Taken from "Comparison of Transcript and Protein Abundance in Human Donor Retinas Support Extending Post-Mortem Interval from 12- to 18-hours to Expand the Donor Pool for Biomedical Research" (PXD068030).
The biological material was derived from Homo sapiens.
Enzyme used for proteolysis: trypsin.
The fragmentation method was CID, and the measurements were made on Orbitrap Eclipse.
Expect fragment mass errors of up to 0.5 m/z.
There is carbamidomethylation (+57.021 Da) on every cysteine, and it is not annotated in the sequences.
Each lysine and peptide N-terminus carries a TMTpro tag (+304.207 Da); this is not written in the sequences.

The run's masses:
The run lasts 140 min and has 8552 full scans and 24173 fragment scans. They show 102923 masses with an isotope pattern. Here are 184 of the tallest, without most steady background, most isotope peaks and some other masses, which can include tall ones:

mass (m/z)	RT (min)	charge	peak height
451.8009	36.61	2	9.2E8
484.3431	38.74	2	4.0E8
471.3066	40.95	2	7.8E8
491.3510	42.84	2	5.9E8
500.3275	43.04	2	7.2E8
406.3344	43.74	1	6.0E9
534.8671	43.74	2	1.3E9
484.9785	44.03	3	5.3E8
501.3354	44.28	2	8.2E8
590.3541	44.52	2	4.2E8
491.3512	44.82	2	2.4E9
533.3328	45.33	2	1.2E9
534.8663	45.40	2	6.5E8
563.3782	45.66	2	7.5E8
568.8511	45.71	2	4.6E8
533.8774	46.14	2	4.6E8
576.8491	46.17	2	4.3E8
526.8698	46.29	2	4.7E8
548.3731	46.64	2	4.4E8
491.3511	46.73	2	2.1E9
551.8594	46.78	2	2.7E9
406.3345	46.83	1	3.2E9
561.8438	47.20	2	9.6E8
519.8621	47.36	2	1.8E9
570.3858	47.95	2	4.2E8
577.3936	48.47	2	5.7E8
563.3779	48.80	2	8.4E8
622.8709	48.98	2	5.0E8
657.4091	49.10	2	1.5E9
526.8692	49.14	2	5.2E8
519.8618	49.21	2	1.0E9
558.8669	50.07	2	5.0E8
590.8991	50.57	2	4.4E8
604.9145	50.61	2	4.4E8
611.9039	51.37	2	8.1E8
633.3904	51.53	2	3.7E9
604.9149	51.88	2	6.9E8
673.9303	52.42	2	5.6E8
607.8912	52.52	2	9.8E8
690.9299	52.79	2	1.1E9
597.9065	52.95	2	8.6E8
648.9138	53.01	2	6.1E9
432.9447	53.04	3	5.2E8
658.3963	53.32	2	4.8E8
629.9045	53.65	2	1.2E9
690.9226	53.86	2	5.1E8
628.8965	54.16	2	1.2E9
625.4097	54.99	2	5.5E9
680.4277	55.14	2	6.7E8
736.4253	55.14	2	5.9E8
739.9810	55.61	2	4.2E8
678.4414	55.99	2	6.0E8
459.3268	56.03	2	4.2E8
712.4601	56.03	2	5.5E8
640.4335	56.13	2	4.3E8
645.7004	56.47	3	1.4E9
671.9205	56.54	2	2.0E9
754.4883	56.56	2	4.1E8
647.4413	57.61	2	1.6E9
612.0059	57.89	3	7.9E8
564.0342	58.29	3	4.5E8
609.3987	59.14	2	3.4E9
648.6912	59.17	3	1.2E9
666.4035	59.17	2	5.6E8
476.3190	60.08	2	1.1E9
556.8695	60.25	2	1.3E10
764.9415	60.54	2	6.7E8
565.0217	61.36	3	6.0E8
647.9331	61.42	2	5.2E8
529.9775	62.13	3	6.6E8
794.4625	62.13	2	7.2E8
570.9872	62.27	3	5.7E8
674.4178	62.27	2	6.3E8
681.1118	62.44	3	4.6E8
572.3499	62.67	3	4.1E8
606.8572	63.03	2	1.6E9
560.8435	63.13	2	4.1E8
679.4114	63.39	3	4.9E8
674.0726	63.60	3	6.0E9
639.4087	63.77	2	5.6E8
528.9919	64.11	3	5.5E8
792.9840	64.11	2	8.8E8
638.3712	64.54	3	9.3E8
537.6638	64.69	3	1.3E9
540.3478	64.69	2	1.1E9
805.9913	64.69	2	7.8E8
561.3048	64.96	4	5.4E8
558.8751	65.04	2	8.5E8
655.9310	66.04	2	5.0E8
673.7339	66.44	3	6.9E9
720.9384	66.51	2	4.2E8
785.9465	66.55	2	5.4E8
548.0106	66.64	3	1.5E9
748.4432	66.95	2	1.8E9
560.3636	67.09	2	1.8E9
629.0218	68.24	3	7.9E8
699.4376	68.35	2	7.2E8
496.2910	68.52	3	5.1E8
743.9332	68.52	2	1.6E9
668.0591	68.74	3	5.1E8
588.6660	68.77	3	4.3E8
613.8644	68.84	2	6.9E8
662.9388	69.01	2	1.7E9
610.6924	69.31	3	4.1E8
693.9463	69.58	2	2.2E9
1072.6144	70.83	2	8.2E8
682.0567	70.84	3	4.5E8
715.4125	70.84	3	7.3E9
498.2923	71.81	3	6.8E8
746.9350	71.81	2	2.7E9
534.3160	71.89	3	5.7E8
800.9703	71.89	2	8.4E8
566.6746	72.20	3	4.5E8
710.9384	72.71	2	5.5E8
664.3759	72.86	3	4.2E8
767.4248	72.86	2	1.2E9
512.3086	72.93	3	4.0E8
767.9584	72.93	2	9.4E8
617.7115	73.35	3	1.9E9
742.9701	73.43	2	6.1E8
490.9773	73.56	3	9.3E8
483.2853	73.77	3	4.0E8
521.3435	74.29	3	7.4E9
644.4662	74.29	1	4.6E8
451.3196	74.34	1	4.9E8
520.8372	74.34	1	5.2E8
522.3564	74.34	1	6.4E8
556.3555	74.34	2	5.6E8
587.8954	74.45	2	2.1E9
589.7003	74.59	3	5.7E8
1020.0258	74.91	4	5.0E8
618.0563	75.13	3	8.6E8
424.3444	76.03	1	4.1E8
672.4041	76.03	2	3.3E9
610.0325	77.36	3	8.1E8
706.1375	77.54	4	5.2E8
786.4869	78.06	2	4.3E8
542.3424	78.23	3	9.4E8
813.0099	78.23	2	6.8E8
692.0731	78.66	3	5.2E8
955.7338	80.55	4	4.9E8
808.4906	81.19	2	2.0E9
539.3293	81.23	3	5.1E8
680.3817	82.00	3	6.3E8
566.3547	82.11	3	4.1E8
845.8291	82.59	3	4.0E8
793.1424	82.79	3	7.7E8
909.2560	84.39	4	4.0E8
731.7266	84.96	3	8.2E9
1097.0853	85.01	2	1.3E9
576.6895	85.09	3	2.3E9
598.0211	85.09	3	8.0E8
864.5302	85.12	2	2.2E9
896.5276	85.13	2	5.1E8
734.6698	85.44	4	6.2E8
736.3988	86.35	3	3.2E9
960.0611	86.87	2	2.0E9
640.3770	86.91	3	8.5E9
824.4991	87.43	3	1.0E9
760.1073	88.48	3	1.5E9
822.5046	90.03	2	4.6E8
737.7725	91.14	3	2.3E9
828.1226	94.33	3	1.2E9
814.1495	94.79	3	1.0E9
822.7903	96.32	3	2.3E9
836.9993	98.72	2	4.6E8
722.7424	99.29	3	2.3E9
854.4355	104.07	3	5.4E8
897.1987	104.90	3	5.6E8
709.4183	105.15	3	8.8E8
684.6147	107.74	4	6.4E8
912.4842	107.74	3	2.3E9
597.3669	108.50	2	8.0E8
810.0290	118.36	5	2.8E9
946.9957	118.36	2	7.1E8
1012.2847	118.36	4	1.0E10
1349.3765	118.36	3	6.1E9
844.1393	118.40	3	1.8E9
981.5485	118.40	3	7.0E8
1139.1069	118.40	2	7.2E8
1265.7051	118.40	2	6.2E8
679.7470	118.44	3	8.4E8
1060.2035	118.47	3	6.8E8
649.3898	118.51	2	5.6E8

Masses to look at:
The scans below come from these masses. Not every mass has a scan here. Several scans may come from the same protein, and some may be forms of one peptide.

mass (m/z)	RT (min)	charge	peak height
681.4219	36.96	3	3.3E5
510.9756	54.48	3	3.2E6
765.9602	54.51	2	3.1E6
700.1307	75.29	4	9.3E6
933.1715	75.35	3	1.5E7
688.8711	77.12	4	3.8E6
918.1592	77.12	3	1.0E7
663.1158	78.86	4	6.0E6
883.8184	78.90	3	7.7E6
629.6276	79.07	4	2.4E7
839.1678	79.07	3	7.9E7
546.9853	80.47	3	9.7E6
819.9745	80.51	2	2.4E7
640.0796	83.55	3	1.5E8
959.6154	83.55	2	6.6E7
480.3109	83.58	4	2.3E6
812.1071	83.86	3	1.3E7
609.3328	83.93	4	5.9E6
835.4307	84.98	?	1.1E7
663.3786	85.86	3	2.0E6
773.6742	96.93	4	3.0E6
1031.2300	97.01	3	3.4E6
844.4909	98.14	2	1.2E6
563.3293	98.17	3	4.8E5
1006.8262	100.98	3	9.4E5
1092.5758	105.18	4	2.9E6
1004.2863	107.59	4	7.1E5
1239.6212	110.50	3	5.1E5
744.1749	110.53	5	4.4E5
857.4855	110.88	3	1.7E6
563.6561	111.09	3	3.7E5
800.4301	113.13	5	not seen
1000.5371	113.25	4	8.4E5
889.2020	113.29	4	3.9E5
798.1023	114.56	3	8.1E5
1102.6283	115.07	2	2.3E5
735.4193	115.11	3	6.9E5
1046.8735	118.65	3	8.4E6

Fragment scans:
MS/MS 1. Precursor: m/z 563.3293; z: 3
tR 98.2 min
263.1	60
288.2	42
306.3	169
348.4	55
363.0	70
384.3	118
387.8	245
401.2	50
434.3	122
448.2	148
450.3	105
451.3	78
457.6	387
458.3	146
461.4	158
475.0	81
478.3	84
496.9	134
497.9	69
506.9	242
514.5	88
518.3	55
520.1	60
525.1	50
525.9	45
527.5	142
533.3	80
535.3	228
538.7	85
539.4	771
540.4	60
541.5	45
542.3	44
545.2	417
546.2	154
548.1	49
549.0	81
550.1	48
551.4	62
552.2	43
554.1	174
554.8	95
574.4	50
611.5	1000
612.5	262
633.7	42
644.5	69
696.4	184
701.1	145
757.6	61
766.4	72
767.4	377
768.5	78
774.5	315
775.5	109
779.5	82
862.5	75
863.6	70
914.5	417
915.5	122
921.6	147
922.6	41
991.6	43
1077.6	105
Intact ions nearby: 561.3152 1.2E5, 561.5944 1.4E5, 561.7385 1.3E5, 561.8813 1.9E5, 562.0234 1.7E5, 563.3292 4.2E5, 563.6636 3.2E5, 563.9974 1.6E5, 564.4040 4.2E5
Candidate sequences:
1) DLYAFYPLLIR, 99%
Peak annotations:
y2	288.2
y5(2+)	306.3
y3-17 or b4(2+)	384.3
y6(2+)	387.8
y3	401.2
b5(2+)	457.6
y7(2+)	461.4
y8(2+)	496.9
y4	514.5
b2	533.3
b6(2+)	539.4
y5	611.5
y5+i	612.5
b8(2+)	644.5
b3	696.4
b9(2+)	701.1
b4	767.4
b4+i	768.5
y6	774.5
y6+i	775.5
b5	914.5
b5+i	915.5
y7	921.6
y7+i	922.6
b6	1077.6

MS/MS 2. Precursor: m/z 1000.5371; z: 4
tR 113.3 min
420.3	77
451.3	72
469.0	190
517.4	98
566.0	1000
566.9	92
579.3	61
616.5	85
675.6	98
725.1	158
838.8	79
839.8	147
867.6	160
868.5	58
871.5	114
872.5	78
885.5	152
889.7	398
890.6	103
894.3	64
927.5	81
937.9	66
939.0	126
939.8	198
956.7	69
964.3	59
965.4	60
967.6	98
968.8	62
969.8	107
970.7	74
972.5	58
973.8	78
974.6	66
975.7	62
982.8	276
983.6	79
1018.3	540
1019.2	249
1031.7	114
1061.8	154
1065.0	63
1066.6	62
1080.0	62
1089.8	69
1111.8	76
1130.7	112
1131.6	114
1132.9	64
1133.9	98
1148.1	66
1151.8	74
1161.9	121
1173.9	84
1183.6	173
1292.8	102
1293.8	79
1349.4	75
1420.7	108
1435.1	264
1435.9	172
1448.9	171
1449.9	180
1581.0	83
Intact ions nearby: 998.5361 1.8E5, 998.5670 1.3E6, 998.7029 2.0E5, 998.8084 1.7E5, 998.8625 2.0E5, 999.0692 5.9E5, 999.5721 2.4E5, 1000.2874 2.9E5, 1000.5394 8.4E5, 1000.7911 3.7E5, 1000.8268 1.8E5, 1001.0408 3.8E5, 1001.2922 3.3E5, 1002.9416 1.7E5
Candidate sequences:
1) IM[+15.9949]TTLSVLLGVDLGSMDEEEEIATPPPPPPPK at M+1, 90%
Peak annotations:
y5(2+)	420.3
y1	451.3
y6(2+)	469.0
y7(2+)	517.4
y8(2+)	566.0
y9(2+)	616.5
b10(2+)	675.6
b11(2+)	725.1
y5	839.8
b14(2+)	867.6
b6	967.6
b6+i	968.8
b7	1066.6
y8	1130.7
y19(2+)	1161.9
b9	1292.8
b9+i	1293.8
b24(2+)	1435.1
b11	1448.9
b11+i	1449.9

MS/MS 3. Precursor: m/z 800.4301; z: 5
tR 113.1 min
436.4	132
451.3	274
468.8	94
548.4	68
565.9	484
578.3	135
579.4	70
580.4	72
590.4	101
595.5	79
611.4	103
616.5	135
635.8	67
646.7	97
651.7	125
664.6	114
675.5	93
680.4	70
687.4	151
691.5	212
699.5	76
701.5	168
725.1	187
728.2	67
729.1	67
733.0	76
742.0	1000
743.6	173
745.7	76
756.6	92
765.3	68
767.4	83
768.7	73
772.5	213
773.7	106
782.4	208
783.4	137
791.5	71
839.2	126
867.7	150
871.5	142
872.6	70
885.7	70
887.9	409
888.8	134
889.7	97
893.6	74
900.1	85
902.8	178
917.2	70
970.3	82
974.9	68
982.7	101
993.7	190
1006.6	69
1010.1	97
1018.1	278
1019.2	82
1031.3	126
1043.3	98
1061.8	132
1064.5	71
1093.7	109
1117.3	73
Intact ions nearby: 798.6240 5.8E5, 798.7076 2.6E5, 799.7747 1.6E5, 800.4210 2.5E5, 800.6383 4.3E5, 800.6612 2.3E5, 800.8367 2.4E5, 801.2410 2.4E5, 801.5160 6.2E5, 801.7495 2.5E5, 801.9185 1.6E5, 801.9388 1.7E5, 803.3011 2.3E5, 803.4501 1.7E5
Candidate sequences:
1) IM[+15.9949]TTLSVLLGVDLGSMDEEEEIATPPPPPPPK, 90%
Peak annotations:
y6(2+)	468.8
y8(2+)	565.9
y10(2+)	651.7
y4	742.0
b4	767.4
y5	839.2

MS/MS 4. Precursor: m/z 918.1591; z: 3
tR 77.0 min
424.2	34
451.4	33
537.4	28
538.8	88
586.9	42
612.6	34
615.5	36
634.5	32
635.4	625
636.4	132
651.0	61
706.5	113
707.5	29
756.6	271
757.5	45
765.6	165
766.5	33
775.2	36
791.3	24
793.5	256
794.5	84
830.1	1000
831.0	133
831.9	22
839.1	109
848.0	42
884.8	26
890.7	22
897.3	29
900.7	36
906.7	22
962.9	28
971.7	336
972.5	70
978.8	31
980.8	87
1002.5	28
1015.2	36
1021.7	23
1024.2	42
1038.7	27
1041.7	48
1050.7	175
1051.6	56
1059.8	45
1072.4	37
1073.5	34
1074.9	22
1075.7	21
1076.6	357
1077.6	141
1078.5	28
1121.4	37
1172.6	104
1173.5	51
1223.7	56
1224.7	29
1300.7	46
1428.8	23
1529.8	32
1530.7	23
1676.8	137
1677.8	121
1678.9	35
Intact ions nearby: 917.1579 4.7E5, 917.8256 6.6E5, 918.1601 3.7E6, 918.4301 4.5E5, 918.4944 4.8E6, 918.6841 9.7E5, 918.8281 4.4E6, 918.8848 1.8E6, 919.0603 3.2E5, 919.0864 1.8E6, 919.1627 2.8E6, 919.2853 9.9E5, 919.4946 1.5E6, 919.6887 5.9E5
Candidate sequences:
1) FQYCVAVGAQTFPSVSAPSK, 99%
Peak annotations:
y1	451.4
y8(2+)	538.8
y3	635.4
y3+i	636.4
y4	706.5
y4+i	707.5
b11-18(2+)	756.6
b11(2+)	765.6
y5	793.5
y5+i	794.5
b12-18(2+)	830.1
b12(2+)	839.1
b15-18(2+)	971.7
b15(2+)	980.8
b5	1002.5
b16-18(2+)	1015.2
b16(2+)	1024.2
b17-18(2+)	1050.7
y8	1076.6
y8+i	1077.6
b7	1172.6
b7+i	1173.5
y9	1223.7
y9+i	1224.7
b9	1300.7
b10	1428.8
b11	1529.8
b11+i	1530.7
b12	1676.8
b12+i	1677.8

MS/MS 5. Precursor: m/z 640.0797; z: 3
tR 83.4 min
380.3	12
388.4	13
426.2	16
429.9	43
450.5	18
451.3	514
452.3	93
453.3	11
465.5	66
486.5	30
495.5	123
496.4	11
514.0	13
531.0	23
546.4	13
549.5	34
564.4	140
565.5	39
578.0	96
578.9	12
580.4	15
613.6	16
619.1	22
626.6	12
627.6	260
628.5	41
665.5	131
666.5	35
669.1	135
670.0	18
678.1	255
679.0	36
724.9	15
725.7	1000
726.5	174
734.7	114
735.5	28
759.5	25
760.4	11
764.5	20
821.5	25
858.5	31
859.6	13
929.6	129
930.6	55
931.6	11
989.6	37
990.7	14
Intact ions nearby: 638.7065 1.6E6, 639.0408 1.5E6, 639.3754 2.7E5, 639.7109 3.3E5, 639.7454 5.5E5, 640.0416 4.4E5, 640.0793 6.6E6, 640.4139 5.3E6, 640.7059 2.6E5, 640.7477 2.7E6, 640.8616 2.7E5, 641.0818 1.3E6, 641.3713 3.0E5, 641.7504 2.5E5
Candidate sequences:
1) IELVVAPAGVTLK, 99%
Peak annotations:
y1	451.3
y1+i	452.3
b6(2+)	465.5
y7-18(2+)	486.5
y7(2+)	495.5
y8(2+)	531.0
b8(2+)	549.5
y2	564.4
y2+i	565.5
b9(2+)	578.0
b10(2+)	627.6
y3	665.5
y3+i	666.5
b11-18(2+)	669.1
b11(2+) or y11-17(2+)	678.1
b12-18(2+)	725.7
b12(2+)	734.7
b4	759.5
b4+i	760.4
y4	764.5
y5	821.5
b5	858.5
b5+i	859.6
b6	929.6
b6+i	930.6
y7	989.6
y7+i	990.7

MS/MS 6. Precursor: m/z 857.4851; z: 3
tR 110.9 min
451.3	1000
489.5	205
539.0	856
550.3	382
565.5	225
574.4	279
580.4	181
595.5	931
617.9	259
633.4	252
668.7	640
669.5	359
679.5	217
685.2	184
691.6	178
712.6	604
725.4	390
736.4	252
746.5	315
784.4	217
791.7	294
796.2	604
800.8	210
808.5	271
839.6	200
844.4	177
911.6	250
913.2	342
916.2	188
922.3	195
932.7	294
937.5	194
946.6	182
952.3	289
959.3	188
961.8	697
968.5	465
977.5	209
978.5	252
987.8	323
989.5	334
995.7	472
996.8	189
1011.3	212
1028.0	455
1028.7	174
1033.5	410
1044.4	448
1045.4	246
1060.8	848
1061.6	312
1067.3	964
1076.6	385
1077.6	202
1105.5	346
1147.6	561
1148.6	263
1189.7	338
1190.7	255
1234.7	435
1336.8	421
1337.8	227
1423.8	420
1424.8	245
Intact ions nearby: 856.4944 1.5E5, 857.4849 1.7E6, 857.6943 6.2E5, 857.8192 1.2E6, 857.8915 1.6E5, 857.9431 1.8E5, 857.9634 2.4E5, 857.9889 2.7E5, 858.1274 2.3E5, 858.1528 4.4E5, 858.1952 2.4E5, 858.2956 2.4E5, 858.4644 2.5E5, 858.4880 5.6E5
Candidate sequences:
1) CSALLQVIFSPLEEEVK, 99%
Peak annotations:
y1	451.3
y2	550.3
y7(2+)	574.4
b8(2+)	595.5
y8(2+)	617.9
b9(2+)	668.7
y3	679.5
y9(2+)	691.6
b10(2+)	712.6
b4	736.4
y4	808.5
y5	937.5
b14(2+)	946.6
b6	977.5
b15(2+)	1011.3
b16(2+)	1060.8
b7	1076.6
b7+i	1077.6
y7	1147.6
y7+i	1148.6
b8	1189.7
b8+i	1190.7
y8	1234.7
b9	1336.8
b9+i	1337.8
b10	1423.8
b10+i	1424.8

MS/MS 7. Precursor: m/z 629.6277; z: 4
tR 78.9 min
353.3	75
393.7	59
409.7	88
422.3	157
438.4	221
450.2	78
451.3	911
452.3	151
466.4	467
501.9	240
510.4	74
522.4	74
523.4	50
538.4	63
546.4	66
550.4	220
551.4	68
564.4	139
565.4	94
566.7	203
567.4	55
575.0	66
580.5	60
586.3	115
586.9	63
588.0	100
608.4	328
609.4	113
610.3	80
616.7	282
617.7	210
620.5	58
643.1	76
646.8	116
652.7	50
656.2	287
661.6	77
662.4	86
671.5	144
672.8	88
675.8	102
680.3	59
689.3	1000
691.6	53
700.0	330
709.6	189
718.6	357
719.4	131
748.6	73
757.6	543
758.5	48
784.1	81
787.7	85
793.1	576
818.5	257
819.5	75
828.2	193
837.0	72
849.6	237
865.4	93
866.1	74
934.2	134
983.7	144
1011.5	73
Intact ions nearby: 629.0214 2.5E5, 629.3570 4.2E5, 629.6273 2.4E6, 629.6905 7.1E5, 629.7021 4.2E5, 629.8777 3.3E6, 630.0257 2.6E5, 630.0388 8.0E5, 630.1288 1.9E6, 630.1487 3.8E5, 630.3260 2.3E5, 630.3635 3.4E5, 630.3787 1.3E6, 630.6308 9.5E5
Candidate sequences:
1) FGVPIIADGGIQTVGHVVK, 99%
Peak annotations:
y5(2+)	422.3
y1	451.3
y7(2+)	522.4
y2	550.4
y2+i	551.4
b9(2+)	588.0
b3	608.4
b3+i	609.4
b10(2+)	616.7
y9(2+)	643.1
y10-18(2+)	662.4
y10(2+)	671.5
y11(2+)	700.0
y12(2+)	757.6
y13-18(2+)	784.1
b13(2+)	787.7
y13(2+)	793.1
b5	818.5
b5+i	819.5
b14-18(2+)	828.2
b14(2+)	837.0
y14(2+)	849.6
b16(2+)	934.2
b17(2+)	983.7

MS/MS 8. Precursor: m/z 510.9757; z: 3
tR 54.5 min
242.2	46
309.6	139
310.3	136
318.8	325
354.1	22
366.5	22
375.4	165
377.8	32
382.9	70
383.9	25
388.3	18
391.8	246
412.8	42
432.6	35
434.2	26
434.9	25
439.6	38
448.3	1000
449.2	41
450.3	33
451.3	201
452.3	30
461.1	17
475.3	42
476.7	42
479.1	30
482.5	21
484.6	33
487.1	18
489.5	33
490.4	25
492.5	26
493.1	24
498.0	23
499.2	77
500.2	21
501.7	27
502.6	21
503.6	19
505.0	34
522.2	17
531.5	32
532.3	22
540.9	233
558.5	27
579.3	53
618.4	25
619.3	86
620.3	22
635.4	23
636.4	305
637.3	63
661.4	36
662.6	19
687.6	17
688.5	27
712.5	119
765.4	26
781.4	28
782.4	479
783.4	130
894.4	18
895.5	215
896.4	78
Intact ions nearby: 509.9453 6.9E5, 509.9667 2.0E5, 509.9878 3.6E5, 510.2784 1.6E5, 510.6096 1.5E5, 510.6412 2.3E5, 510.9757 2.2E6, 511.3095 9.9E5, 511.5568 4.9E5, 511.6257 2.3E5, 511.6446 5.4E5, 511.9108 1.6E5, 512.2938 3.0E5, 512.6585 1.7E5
Candidate sequences:
1) SLYNLGGAK, 98%
Peak annotations:
y4(2+)	318.8
y5(2+)	375.4
b4(2+)	391.8
b5(2+)	448.3
y1	451.3
y1+i	452.3
b6(2+)	476.7
b8(2+)	540.9
y3	579.3
y4-17	619.3
y4-17+i	620.3
y4	636.4
y4+i	637.3
b4	782.4
b4+i	783.4
b5	895.5
b5+i	896.4

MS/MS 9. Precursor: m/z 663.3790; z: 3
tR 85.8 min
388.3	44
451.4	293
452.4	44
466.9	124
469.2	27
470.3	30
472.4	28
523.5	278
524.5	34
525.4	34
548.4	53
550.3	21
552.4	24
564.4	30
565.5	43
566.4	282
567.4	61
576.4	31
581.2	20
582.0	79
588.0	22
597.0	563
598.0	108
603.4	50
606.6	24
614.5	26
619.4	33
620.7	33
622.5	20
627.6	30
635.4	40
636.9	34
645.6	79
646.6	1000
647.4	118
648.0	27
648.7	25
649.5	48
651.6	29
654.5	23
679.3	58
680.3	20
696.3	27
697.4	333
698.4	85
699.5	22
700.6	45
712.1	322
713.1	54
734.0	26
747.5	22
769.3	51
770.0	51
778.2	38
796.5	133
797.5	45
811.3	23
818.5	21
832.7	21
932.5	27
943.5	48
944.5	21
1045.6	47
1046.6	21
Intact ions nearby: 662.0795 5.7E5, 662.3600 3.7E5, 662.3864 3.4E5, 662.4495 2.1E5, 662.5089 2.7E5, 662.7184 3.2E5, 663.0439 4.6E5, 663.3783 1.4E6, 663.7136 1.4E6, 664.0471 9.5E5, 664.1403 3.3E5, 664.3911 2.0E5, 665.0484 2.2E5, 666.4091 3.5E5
Candidate sequences:
1) TPMIAGGLFVMDK, 99%
Peak annotations:
y1	451.4
y1+i	452.4
b7(2+)	466.9
b8(2+)	523.5
y2	566.4
y2+i	567.4
b9(2+)	597.0
b10(2+)	646.6
y3	697.4
y3+i	698.4
b11(2+)	712.1
b4	747.5
y4	796.5
y4+i	797.5
b5	818.5
b7	932.5
y5	943.5
y5+i	944.5
b8	1045.6
b8+i	1046.6

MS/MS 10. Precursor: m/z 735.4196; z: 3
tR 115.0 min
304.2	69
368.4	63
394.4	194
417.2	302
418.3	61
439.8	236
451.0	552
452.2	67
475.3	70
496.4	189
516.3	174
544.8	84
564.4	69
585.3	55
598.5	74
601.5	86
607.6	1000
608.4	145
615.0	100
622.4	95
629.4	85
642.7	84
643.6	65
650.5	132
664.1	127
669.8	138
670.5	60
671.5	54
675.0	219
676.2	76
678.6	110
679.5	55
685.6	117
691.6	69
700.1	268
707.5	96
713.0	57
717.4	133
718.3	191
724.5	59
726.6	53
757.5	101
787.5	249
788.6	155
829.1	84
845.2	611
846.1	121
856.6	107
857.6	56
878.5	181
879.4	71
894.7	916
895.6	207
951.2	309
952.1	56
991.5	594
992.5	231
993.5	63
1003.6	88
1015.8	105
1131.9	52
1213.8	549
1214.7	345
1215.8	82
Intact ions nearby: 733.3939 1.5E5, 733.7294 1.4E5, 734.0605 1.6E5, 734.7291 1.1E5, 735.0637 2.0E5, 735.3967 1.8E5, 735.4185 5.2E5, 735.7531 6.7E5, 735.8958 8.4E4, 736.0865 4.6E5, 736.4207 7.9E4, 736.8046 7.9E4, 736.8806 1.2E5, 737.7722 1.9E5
Candidate sequences:
1) GIDQCIPLFVQLVLER, 99%
Peak annotations:
y2	304.2
y3	417.2
y3+i	418.3
b2	475.3
b6(2+)	496.4
y4	516.3
b7(2+)	544.8
y10-18(2+)	598.5
b8(2+)	601.5
y10(2+)	607.6
y5	629.4
y11(2+)	664.1
b9(2+)	675.0
b4	718.3
b10(2+)	724.5
y6	757.5
b12(2+)	845.2
y7	856.6
y7+i	857.6
b5	878.5
b5+i	879.4
b13(2+)	894.7
b14(2+)	951.2
b6	991.5
b6+i	992.5
y8	1003.6
b15(2+)	1015.8
y10	1213.8
y10+i	1214.7

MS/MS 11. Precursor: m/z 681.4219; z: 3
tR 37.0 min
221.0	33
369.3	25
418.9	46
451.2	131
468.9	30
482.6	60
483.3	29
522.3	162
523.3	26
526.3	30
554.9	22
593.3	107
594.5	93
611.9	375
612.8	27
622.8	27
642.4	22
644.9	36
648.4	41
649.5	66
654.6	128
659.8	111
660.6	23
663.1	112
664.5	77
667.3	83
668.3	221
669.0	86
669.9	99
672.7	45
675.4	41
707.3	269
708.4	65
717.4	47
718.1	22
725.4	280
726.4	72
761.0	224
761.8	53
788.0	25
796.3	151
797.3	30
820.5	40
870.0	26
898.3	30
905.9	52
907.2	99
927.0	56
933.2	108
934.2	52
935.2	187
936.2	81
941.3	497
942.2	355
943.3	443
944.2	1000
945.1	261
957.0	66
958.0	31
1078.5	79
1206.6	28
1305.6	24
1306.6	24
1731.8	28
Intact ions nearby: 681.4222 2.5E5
Candidate sequences:
1) KVQSGNINAAK, 99%
Peak annotations:
b1(2+)	369.3
b2(2+)	418.9
y1	451.2
y2	522.3
y2+i	523.3
b4(2+)	526.3
b5(2+)	554.9
y3	593.3
b6(2+)	611.9
b7-17(2+) or b7-18(2+)	659.8
b7(2+)	668.3
p-18(3+)	675.4
y4	707.3
y4+i	708.4
b8(2+)	725.4
b9(2+)	761.0
b10(2+)	796.3
y5	820.5
y8	1078.5
y9	1206.6
y10	1305.6
y10+i	1306.6

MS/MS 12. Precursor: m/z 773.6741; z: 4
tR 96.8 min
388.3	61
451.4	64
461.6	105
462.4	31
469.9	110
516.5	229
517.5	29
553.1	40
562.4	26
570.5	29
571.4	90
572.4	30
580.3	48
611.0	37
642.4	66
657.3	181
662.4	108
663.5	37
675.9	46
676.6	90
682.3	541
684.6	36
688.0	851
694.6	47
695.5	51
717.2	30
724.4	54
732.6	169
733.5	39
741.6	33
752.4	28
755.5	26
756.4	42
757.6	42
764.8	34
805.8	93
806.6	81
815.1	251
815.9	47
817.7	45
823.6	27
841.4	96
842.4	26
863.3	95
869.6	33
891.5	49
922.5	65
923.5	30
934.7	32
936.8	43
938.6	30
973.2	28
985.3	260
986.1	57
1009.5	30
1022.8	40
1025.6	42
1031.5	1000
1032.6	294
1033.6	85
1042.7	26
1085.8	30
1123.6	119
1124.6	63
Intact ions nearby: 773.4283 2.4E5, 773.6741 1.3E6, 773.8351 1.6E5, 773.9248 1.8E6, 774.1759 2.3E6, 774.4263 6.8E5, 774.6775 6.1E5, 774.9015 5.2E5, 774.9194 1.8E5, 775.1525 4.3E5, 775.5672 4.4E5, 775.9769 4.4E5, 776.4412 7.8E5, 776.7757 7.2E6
Candidate sequences:
1) DLELFSNPFNFKPEYAPISVR, 99%
Peak annotations:
y9(2+)	516.5
y5	571.4
y5+i	572.4
y6	642.4
y14(3+)	657.3
b3	662.4
b3+i	663.5
y10(2+) or b10-18(2+)	732.6
b11(2+)	815.1
y12(2+)	863.3
b5	922.5
b5+i	923.5
y8	934.7
y14(2+)	985.3
b6	1009.5
y9	1031.5
y9+i	1032.6
y16(2+)	1085.8
b7	1123.6
b7+i	1124.6

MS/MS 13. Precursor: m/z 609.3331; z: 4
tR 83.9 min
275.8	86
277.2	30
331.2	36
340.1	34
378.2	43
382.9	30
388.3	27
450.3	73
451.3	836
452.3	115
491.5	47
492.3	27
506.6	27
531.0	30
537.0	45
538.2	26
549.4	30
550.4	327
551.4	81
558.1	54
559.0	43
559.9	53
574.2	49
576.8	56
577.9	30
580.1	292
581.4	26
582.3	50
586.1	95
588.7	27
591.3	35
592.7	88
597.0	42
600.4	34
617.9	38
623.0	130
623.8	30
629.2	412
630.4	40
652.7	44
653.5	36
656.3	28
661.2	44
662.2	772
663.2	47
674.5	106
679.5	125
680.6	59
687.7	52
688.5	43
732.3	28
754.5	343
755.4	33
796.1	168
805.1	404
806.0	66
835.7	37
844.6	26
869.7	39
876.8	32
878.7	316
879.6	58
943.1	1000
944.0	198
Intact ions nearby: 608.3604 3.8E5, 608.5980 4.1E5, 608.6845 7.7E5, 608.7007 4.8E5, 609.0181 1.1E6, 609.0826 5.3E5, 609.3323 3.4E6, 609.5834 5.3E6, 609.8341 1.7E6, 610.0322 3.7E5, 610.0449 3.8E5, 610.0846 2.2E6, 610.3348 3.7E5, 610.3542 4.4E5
Candidate sequences:
1) VFAAAAFDHICTFEVK, 99%
Peak annotations:
y2(2+)	275.8
y1	451.3
y1+i	452.3
y2	550.4
b10(2+)	674.5
y3	679.5
y3+i	680.6
b11(2+)	754.5
b12-18(2+)	796.1
b12(2+)	805.1
b6	835.7
b13(2+)	878.7

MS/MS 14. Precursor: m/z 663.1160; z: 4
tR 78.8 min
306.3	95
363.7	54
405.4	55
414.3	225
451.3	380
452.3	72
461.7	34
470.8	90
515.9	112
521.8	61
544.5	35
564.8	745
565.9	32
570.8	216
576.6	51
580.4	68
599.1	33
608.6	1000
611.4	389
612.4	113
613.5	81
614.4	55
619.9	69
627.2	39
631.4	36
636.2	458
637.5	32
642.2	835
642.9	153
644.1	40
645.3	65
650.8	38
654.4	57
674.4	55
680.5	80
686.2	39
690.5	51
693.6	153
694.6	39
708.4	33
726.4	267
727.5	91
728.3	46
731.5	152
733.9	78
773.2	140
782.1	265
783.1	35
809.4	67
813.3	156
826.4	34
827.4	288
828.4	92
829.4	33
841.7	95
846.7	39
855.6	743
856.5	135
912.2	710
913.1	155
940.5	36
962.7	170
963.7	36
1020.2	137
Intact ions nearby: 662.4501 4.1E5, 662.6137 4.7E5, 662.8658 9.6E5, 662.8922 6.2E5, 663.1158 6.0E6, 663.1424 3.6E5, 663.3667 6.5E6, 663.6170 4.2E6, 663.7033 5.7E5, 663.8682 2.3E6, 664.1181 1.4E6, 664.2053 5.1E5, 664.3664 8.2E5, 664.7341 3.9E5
Candidate sequences:
1) KIGDEYFTFITDCK, 99%
Peak annotations:
y2(2+)	306.3
y4(2+)	414.3
y1	451.3
y1+i	452.3
y5(2+)	470.8
y2	611.4
y2+i	612.4
y3-18	708.4
y3	726.4
y3+i	727.5
b7(2+)	731.5
b8-18(2+)	773.2
b8(2+)	782.1
y4-18	809.4
y4	827.4
y4+i	828.4
b9(2+)	855.6
b10(2+)	912.2
y5	940.5
b11(2+)	962.7
b12(2+)	1020.2

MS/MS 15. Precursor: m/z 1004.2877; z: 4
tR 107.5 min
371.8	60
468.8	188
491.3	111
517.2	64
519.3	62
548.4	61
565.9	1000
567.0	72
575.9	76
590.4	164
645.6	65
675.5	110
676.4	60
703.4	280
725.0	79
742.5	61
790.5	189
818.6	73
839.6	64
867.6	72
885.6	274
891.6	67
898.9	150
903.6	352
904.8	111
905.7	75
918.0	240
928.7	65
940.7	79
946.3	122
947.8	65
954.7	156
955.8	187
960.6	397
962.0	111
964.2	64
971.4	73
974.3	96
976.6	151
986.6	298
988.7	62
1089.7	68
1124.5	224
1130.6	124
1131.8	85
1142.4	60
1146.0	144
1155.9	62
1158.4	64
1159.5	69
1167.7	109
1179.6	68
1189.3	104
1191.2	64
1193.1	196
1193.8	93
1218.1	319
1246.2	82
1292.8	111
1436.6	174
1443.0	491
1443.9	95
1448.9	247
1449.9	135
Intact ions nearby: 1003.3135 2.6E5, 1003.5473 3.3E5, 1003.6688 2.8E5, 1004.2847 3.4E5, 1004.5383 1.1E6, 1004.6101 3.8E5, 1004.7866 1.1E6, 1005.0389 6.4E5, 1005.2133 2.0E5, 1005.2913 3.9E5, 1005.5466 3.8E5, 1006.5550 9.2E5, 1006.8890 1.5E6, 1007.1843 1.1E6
Compared with scan 3, the neutral mass is about 16.01 Da heavier. Recurring here: that scan's y4, y5, y6(2+) and y8(2+).
Candidate sequences:
1) IM[+15.9949]TTLSVLLGVDLGSM[+15.9949]DEEEEIATPPPPPPPK, 90%
Peak annotations:
y4(2+)	371.8
y6(2+)	468.8
y2	548.4
y8(2+)	565.9
b8(2+)	590.4
y3	645.6
b10(2+)	675.5
y4	742.5
y5	839.6
y8	1130.6
y8+i	1131.8
b8	1179.6
b9	1292.8
b24(2+)	1443.0
b11	1448.9
b11+i	1449.9

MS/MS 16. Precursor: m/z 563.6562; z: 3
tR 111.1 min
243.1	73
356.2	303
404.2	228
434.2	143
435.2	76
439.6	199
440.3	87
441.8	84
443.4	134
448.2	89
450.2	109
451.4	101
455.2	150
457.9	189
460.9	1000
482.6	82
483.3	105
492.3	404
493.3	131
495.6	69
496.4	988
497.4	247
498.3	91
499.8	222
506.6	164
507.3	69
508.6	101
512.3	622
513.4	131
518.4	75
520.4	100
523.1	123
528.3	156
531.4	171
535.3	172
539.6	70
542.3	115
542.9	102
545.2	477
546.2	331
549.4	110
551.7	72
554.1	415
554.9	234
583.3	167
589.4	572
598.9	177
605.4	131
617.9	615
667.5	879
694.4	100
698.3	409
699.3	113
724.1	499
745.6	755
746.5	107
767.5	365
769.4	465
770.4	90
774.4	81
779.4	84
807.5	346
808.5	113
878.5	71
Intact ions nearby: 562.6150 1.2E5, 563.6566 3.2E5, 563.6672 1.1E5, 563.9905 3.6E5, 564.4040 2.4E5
Candidate sequences:
1) IFELLADAGVISH, 99%
Peak annotations:
y2	243.1
y3	356.2
y9(2+)	441.8
y4	455.2
b6(2+)	496.4
y5	512.3
y5+i	513.4
b7(2+)	554.1
y6	583.3
b8(2+)	589.4
b9(2+)	617.9
b10(2+)	667.5
b3	694.4
y7	698.3
y7+i	699.3
b11(2+)	724.1
b12(2+)	767.5
y8	769.4
y8+i	770.4
b4	807.5
b4+i	808.5

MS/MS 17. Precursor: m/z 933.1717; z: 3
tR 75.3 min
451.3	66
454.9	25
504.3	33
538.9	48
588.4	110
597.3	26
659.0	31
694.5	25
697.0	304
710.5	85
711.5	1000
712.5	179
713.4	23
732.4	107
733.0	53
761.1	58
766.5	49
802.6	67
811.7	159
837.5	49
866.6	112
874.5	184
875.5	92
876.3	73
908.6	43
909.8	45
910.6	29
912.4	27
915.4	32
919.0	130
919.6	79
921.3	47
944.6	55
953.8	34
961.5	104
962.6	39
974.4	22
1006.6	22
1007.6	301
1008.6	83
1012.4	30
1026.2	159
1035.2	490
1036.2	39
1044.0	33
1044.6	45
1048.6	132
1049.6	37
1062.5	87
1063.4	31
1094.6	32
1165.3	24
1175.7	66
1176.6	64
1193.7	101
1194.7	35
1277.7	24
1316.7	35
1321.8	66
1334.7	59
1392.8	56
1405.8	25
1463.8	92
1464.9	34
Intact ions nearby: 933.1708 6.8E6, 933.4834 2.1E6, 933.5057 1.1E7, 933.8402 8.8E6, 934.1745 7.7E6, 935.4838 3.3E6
Candidate sequences:
1) SNFIAAVSVQAAGTQSSYPYK, 99%
Peak annotations:
y1	451.3
b11(2+)	697.0
y3	711.5
y3+i	712.5
b12(2+)	732.4
b13(2+)	761.1
b4	766.5
b14(2+)	811.7
b5	837.5
b15-18(2+)	866.6
y4	874.5
b6	908.6
b16(2+)	919.0
y5-17	944.6
y5	961.5
b7	1007.6
b7+i	1008.6
b18-18(2+)	1035.2
b18(2+)	1044.0
y6	1048.6
y6+i	1049.6
b8	1094.6
b9-18	1175.7
b9	1193.7
y8	1277.7
y9-18	1316.7
b10	1321.8
y9	1334.7
b11	1392.8
y10	1405.8
b12	1463.8
b12+i	1464.9

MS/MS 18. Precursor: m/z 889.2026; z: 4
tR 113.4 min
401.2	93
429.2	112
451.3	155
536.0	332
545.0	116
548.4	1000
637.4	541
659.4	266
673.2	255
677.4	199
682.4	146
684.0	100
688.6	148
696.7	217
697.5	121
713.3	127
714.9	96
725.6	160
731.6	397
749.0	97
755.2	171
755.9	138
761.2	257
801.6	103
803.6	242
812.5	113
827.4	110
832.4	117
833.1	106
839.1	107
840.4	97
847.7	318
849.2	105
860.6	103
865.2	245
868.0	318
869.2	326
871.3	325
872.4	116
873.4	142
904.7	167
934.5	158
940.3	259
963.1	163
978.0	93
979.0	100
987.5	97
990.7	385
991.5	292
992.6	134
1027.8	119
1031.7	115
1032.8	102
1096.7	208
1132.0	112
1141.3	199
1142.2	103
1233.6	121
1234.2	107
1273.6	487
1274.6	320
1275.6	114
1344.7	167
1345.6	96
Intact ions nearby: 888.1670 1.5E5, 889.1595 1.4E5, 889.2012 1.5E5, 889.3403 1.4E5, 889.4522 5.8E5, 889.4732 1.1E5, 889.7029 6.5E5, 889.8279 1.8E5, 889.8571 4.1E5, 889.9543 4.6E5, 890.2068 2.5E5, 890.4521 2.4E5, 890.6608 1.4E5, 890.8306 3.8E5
Candidate sequences:
1) ALALGASTVM[+15.9949]MGSLLAATTEAPGEYFFSDGVR, 30%
2) ALALGASTVMM[+15.9949]GSLLAATTEAPGEYFFSDGVR, 30%
Positional isomers that this scan does not fully resolve.
Peak annotations under the best match:
y4-17	429.2
y11(2+)	637.4
b6	801.6
y7	827.4
b15(2+)	869.2
b16(2+)	904.7
b17(2+)	940.3
b18(2+) or y8	990.7
b20-18(2+)	1096.7
b21(2+)	1141.3
y23(2+)	1233.6
y11	1273.6
y11+i	1274.6
y12	1344.7
y12+i	1345.6

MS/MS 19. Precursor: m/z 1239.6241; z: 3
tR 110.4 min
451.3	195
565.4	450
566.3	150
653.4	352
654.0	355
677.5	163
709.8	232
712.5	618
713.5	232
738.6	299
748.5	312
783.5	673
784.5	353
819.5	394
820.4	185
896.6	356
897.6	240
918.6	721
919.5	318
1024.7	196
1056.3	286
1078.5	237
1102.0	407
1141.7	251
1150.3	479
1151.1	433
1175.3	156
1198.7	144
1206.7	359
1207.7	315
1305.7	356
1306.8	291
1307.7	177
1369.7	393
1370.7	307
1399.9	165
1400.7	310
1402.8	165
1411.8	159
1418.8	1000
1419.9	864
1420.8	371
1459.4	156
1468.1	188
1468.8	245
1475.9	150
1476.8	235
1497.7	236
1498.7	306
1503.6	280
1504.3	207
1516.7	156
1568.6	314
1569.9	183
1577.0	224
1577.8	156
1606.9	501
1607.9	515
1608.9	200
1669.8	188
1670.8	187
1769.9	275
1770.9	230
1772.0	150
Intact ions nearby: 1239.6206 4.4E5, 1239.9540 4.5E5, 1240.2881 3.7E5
Candidate sequences:
1) STALAAVCQVIGMYDYTAQNDDELAFNK, 99%
Peak annotations:
y1	451.3
y2	565.4
y2+i	566.3
b4	677.5
y3	712.5
y3+i	713.5
b12(2+)	738.6
b5	748.5
y4	783.5
y4+i	784.5
b6	819.5
b6+i	820.4
y5	896.6
y5+i	897.6
b7	918.6
b7+i	919.5
b16(2+)	1024.7
y15(2+)	1056.3
b8	1078.5
y17(2+)	1150.3
y18(2+) or b9	1206.7
b10	1305.7
b10+i	1306.8
y9	1369.7
y9+i	1370.7
b11	1418.8
b11+i	1419.9
b24(2+)	1468.1
b12	1475.9
y10	1497.7
b25(2+)	1503.6
b26(2+)	1577.0
b13	1606.9
b13+i	1607.9
y12	1669.8
y12+i	1670.8
b14	1769.9
b14+i	1770.9

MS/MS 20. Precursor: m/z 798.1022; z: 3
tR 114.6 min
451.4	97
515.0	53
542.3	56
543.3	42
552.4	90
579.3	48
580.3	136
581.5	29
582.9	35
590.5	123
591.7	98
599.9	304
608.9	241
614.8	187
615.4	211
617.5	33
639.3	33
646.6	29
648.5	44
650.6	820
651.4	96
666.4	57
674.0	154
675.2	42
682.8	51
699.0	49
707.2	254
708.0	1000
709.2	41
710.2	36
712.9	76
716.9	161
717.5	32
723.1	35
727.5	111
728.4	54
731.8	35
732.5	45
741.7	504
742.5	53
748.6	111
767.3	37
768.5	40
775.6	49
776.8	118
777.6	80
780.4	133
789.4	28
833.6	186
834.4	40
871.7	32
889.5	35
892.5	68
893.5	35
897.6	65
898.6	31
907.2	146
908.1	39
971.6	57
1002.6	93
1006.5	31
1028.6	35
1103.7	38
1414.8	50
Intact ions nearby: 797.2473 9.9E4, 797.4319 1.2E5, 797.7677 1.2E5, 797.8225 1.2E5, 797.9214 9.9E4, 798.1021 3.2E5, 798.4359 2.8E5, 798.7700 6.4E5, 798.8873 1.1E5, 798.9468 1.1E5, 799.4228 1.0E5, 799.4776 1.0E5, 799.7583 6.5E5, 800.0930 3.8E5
Candidate sequences:
1) STEAEALASSLMGLFEK, 99%
Peak annotations:
y1	451.4
y2	580.3
y2+i	581.5
b9(2+)	582.9
y8(2+)	614.8
b11-18(2+)	674.0
b11(2+)	682.8
y3	727.5
y3+i	728.4
y11-18(2+)	741.7
b12(2+)	748.6
b14(2+)	833.6
y5	897.6
y5+i	898.6
b15(2+)	907.2
b16(2+)	971.6
b7	1006.5
y6	1028.6

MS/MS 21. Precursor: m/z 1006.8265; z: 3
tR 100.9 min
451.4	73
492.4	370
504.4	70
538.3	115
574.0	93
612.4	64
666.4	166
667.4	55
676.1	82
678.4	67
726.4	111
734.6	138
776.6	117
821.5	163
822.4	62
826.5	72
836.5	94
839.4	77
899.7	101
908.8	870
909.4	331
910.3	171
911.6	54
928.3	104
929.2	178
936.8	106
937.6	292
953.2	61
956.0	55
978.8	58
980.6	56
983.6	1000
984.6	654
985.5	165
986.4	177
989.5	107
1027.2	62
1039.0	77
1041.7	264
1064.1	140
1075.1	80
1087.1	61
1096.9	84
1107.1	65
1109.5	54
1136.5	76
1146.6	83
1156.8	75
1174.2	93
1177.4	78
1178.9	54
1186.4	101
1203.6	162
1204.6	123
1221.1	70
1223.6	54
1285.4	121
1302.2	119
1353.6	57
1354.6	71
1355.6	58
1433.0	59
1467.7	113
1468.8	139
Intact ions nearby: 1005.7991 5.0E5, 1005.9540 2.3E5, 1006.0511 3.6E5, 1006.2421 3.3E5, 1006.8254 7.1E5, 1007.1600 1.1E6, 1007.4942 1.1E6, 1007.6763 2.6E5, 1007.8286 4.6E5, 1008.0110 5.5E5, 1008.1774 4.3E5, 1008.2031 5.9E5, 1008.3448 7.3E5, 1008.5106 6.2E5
Candidate sequences:
1) NECLWTDMLSNFGYPGYQSK, 99%
Peak annotations:
y1	451.4
y6(2+)	492.4
y2	538.3
y7(2+)	574.0
y3	666.4
y3+i	667.4
y9(2+)	676.1
y11(2+)	776.6
b4	821.5
b4+i	822.4
b12-18(2+)	899.7
b12(2+)	908.8
y14(2+)	956.0
y6	983.6
y6+i	984.6
b5-18	989.5
y7	1146.6
y8	1203.6
y8+i	1204.6
b7	1223.6
b8	1354.6
b8+i	1355.6
b9	1467.7

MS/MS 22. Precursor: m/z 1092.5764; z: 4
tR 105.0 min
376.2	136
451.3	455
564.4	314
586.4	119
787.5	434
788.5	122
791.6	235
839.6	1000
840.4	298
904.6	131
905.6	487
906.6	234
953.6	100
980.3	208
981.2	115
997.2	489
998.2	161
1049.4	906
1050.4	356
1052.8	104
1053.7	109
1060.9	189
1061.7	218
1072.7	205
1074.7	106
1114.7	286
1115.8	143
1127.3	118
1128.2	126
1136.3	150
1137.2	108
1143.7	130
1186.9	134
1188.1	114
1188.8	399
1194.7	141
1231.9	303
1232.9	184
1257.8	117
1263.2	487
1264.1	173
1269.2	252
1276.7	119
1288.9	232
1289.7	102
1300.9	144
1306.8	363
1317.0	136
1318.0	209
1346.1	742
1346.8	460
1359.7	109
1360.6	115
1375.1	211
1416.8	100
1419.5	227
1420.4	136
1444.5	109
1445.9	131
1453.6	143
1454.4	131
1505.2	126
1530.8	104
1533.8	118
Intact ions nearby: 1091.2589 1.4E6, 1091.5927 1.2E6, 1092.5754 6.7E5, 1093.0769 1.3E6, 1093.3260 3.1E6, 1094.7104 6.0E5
Candidate sequences:
1) APISNPGMSEAGNFGGNSFMPANGLTVAQNQVLNLIK, 99%
Peak annotations:
b1	376.2
y1	451.3
y2	564.4
b3	586.4
b5	787.5
b5+i	788.5
y4	791.6
b14(2+)	839.6
y5	904.6
b18(2+)	997.2
y17(2+)	1049.4
b19-18(2+)	1061.7
b8	1072.7
y18(2+) or y7-17	1114.7
b20-18(2+)	1127.3
b20(2+)	1136.3
y20(2+)	1231.9
y21(2+)	1288.9
y23(2+)	1346.1
b11	1359.7
b11+i	1360.6
b12	1416.8
y24(2+)	1419.5
y26(2+)	1505.2
b13	1530.8

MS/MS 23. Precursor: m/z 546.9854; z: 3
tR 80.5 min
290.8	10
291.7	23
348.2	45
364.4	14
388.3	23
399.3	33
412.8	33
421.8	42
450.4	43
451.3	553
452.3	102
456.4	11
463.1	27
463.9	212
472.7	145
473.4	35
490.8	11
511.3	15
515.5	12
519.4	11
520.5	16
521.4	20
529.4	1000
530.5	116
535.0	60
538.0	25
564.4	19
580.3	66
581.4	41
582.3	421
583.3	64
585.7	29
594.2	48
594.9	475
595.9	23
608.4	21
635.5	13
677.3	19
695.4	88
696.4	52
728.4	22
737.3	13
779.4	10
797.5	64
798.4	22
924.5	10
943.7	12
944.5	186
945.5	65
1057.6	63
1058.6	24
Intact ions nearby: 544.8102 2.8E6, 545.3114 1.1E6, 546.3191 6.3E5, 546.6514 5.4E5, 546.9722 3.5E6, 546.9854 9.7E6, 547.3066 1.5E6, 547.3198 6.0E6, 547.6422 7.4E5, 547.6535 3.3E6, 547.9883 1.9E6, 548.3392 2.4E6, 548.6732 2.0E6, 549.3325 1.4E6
Candidate sequences:
1) FLYSELMK, 99%
Peak annotations:
y2(2+)	291.7
y3(2+)	348.2
b4-18(2+)	399.3
y4(2+)	412.8
y1	451.3
b5-18(2+)	463.9
b5(2+)	472.7
b6(2+)	529.4
y6(2+)	538.0
y2	582.3
y2+i	583.3
b7(2+)	594.9
y3	695.4
y3+i	696.4
b3	728.4
b4-18	797.5
b4-18+i	798.4
b5	944.5
b5+i	945.5
b6	1057.6
b6+i	1058.6

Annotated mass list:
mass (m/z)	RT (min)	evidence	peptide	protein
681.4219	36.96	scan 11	KVQSGNINAAK	CCT3
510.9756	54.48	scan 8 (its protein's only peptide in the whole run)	SLYNLGGAK	KRT75 (or a close relative), a contaminant (rests on one peptide)
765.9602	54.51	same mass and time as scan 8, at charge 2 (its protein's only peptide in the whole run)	SLYNLGGAK	KRT75 (or a close relative), a contaminant (rests on one peptide)
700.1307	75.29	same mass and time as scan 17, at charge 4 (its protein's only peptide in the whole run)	SNFIAAVSVQAAGTQSSYPYK	RBKS (rests on one peptide)
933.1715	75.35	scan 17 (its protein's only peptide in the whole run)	SNFIAAVSVQAAGTQSSYPYK	RBKS (rests on one peptide)
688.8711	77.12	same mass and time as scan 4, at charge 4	FQYCVAVGAQTFPSVSAPSK	ADAR
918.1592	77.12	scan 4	FQYCVAVGAQTFPSVSAPSK	ADAR
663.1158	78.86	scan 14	KIGDEYFTFITDCK	CCT3
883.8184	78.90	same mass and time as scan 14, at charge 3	KIGDEYFTFITDCK	CCT3
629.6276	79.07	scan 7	FGVPIIADGGIQTVGHVVK	IMPDH1
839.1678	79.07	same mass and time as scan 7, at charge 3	FGVPIIADGGIQTVGHVVK	IMPDH1
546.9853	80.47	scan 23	FLYSELMK	ADAR
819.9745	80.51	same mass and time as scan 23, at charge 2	FLYSELMK	ADAR
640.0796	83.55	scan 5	IELVVAPAGVTLK	IMPDH1
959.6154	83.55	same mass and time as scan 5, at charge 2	IELVVAPAGVTLK	IMPDH1
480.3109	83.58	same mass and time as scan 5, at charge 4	IELVVAPAGVTLK	IMPDH1
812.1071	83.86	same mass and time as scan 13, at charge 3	VFAAAAFDHICTFEVK	EPM2AIP1
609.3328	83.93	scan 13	VFAAAAFDHICTFEVK	EPM2AIP1
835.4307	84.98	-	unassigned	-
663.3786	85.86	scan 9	TPMIAGGLFVMDK	GALNT2
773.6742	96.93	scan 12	DLELFSNPFNFKPEYAPISVR	EPM2AIP1
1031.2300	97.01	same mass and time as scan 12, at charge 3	DLELFSNPFNFKPEYAPISVR	EPM2AIP1
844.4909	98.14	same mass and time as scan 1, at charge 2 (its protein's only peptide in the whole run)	DLYAFYPLLIR	RYR2 (rests on one peptide)
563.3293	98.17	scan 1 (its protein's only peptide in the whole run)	DLYAFYPLLIR	RYR2 (rests on one peptide)
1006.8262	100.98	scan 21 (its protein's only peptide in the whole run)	NECLWTDMLSNFGYPGYQSK	TIMP3 (rests on one peptide)
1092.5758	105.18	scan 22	APISNPGMSEAGNFGGNSFMPANGLTVAQNQVLNLIK	RPA2
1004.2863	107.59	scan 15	IM[+15.9949]TTLSVLLGVDLGSM[+15.9949]DEEEEIATPPPPPPPK	STIP1
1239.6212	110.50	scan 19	STALAAVCQVIGMYDYTAQNDDELAFNK	ITSN1
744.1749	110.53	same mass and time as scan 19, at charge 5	STALAAVCQVIGMYDYTAQNDDELAFNK	ITSN1
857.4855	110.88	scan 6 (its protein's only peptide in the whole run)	CSALLQVIFSPLEEEVK	GBP1 (or a close relative) (rests on one peptide)
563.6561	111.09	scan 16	IFELLADAGVISH	FRYL
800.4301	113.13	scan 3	IM[+15.9949]TTLSVLLGVDLGSMDEEEEIATPPPPPPPK	STIP1
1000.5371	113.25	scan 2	IM[+15.9949]TTLSVLLGVDLGSMDEEEEIATPPPPPPPK at M+1	STIP1
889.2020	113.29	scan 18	ALALGASTVM[+15.9949]MGSLLAATTEAPGEYFFSDGVR (only a guess)	IMPDH1, if the peptide is right
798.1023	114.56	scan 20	STEAEALASSLMGLFEK	GDI2
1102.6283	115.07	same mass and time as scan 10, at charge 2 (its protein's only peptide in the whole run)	GIDQCIPLFVQLVLER	IPO8 (rests on one peptide)
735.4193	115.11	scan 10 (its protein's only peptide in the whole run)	GIDQCIPLFVQLVLER	IPO8 (rests on one peptide)
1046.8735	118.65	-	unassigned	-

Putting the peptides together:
- Scans 4 and 23: 2 peptides of Double-stranded RNA-specific adenosine deaminase (ADAR, P55265). These scans cover residues 646-665 and 922-929 of its 1226 residues.
- Scans 5 and 7: 2 peptides of Inosine-5'-monophosphate dehydrogenase 1 (IMPDH1, P20839). These scans cover residues 183-195 and 357-375 of its 514 residues. Scan 18 may belong here too.
- Scans 11 and 14: 2 peptides of T-complex protein 1 subunit gamma (CCT3, P49368). These scans cover residues 21-31 and 354-367 of its 545 residues.
- Scans 12 and 13: 2 peptides of EPM2A-interacting protein 1 (EPM2AIP1, Q7L775). These scans cover residues 403-418 and 484-504 of its 607 residues.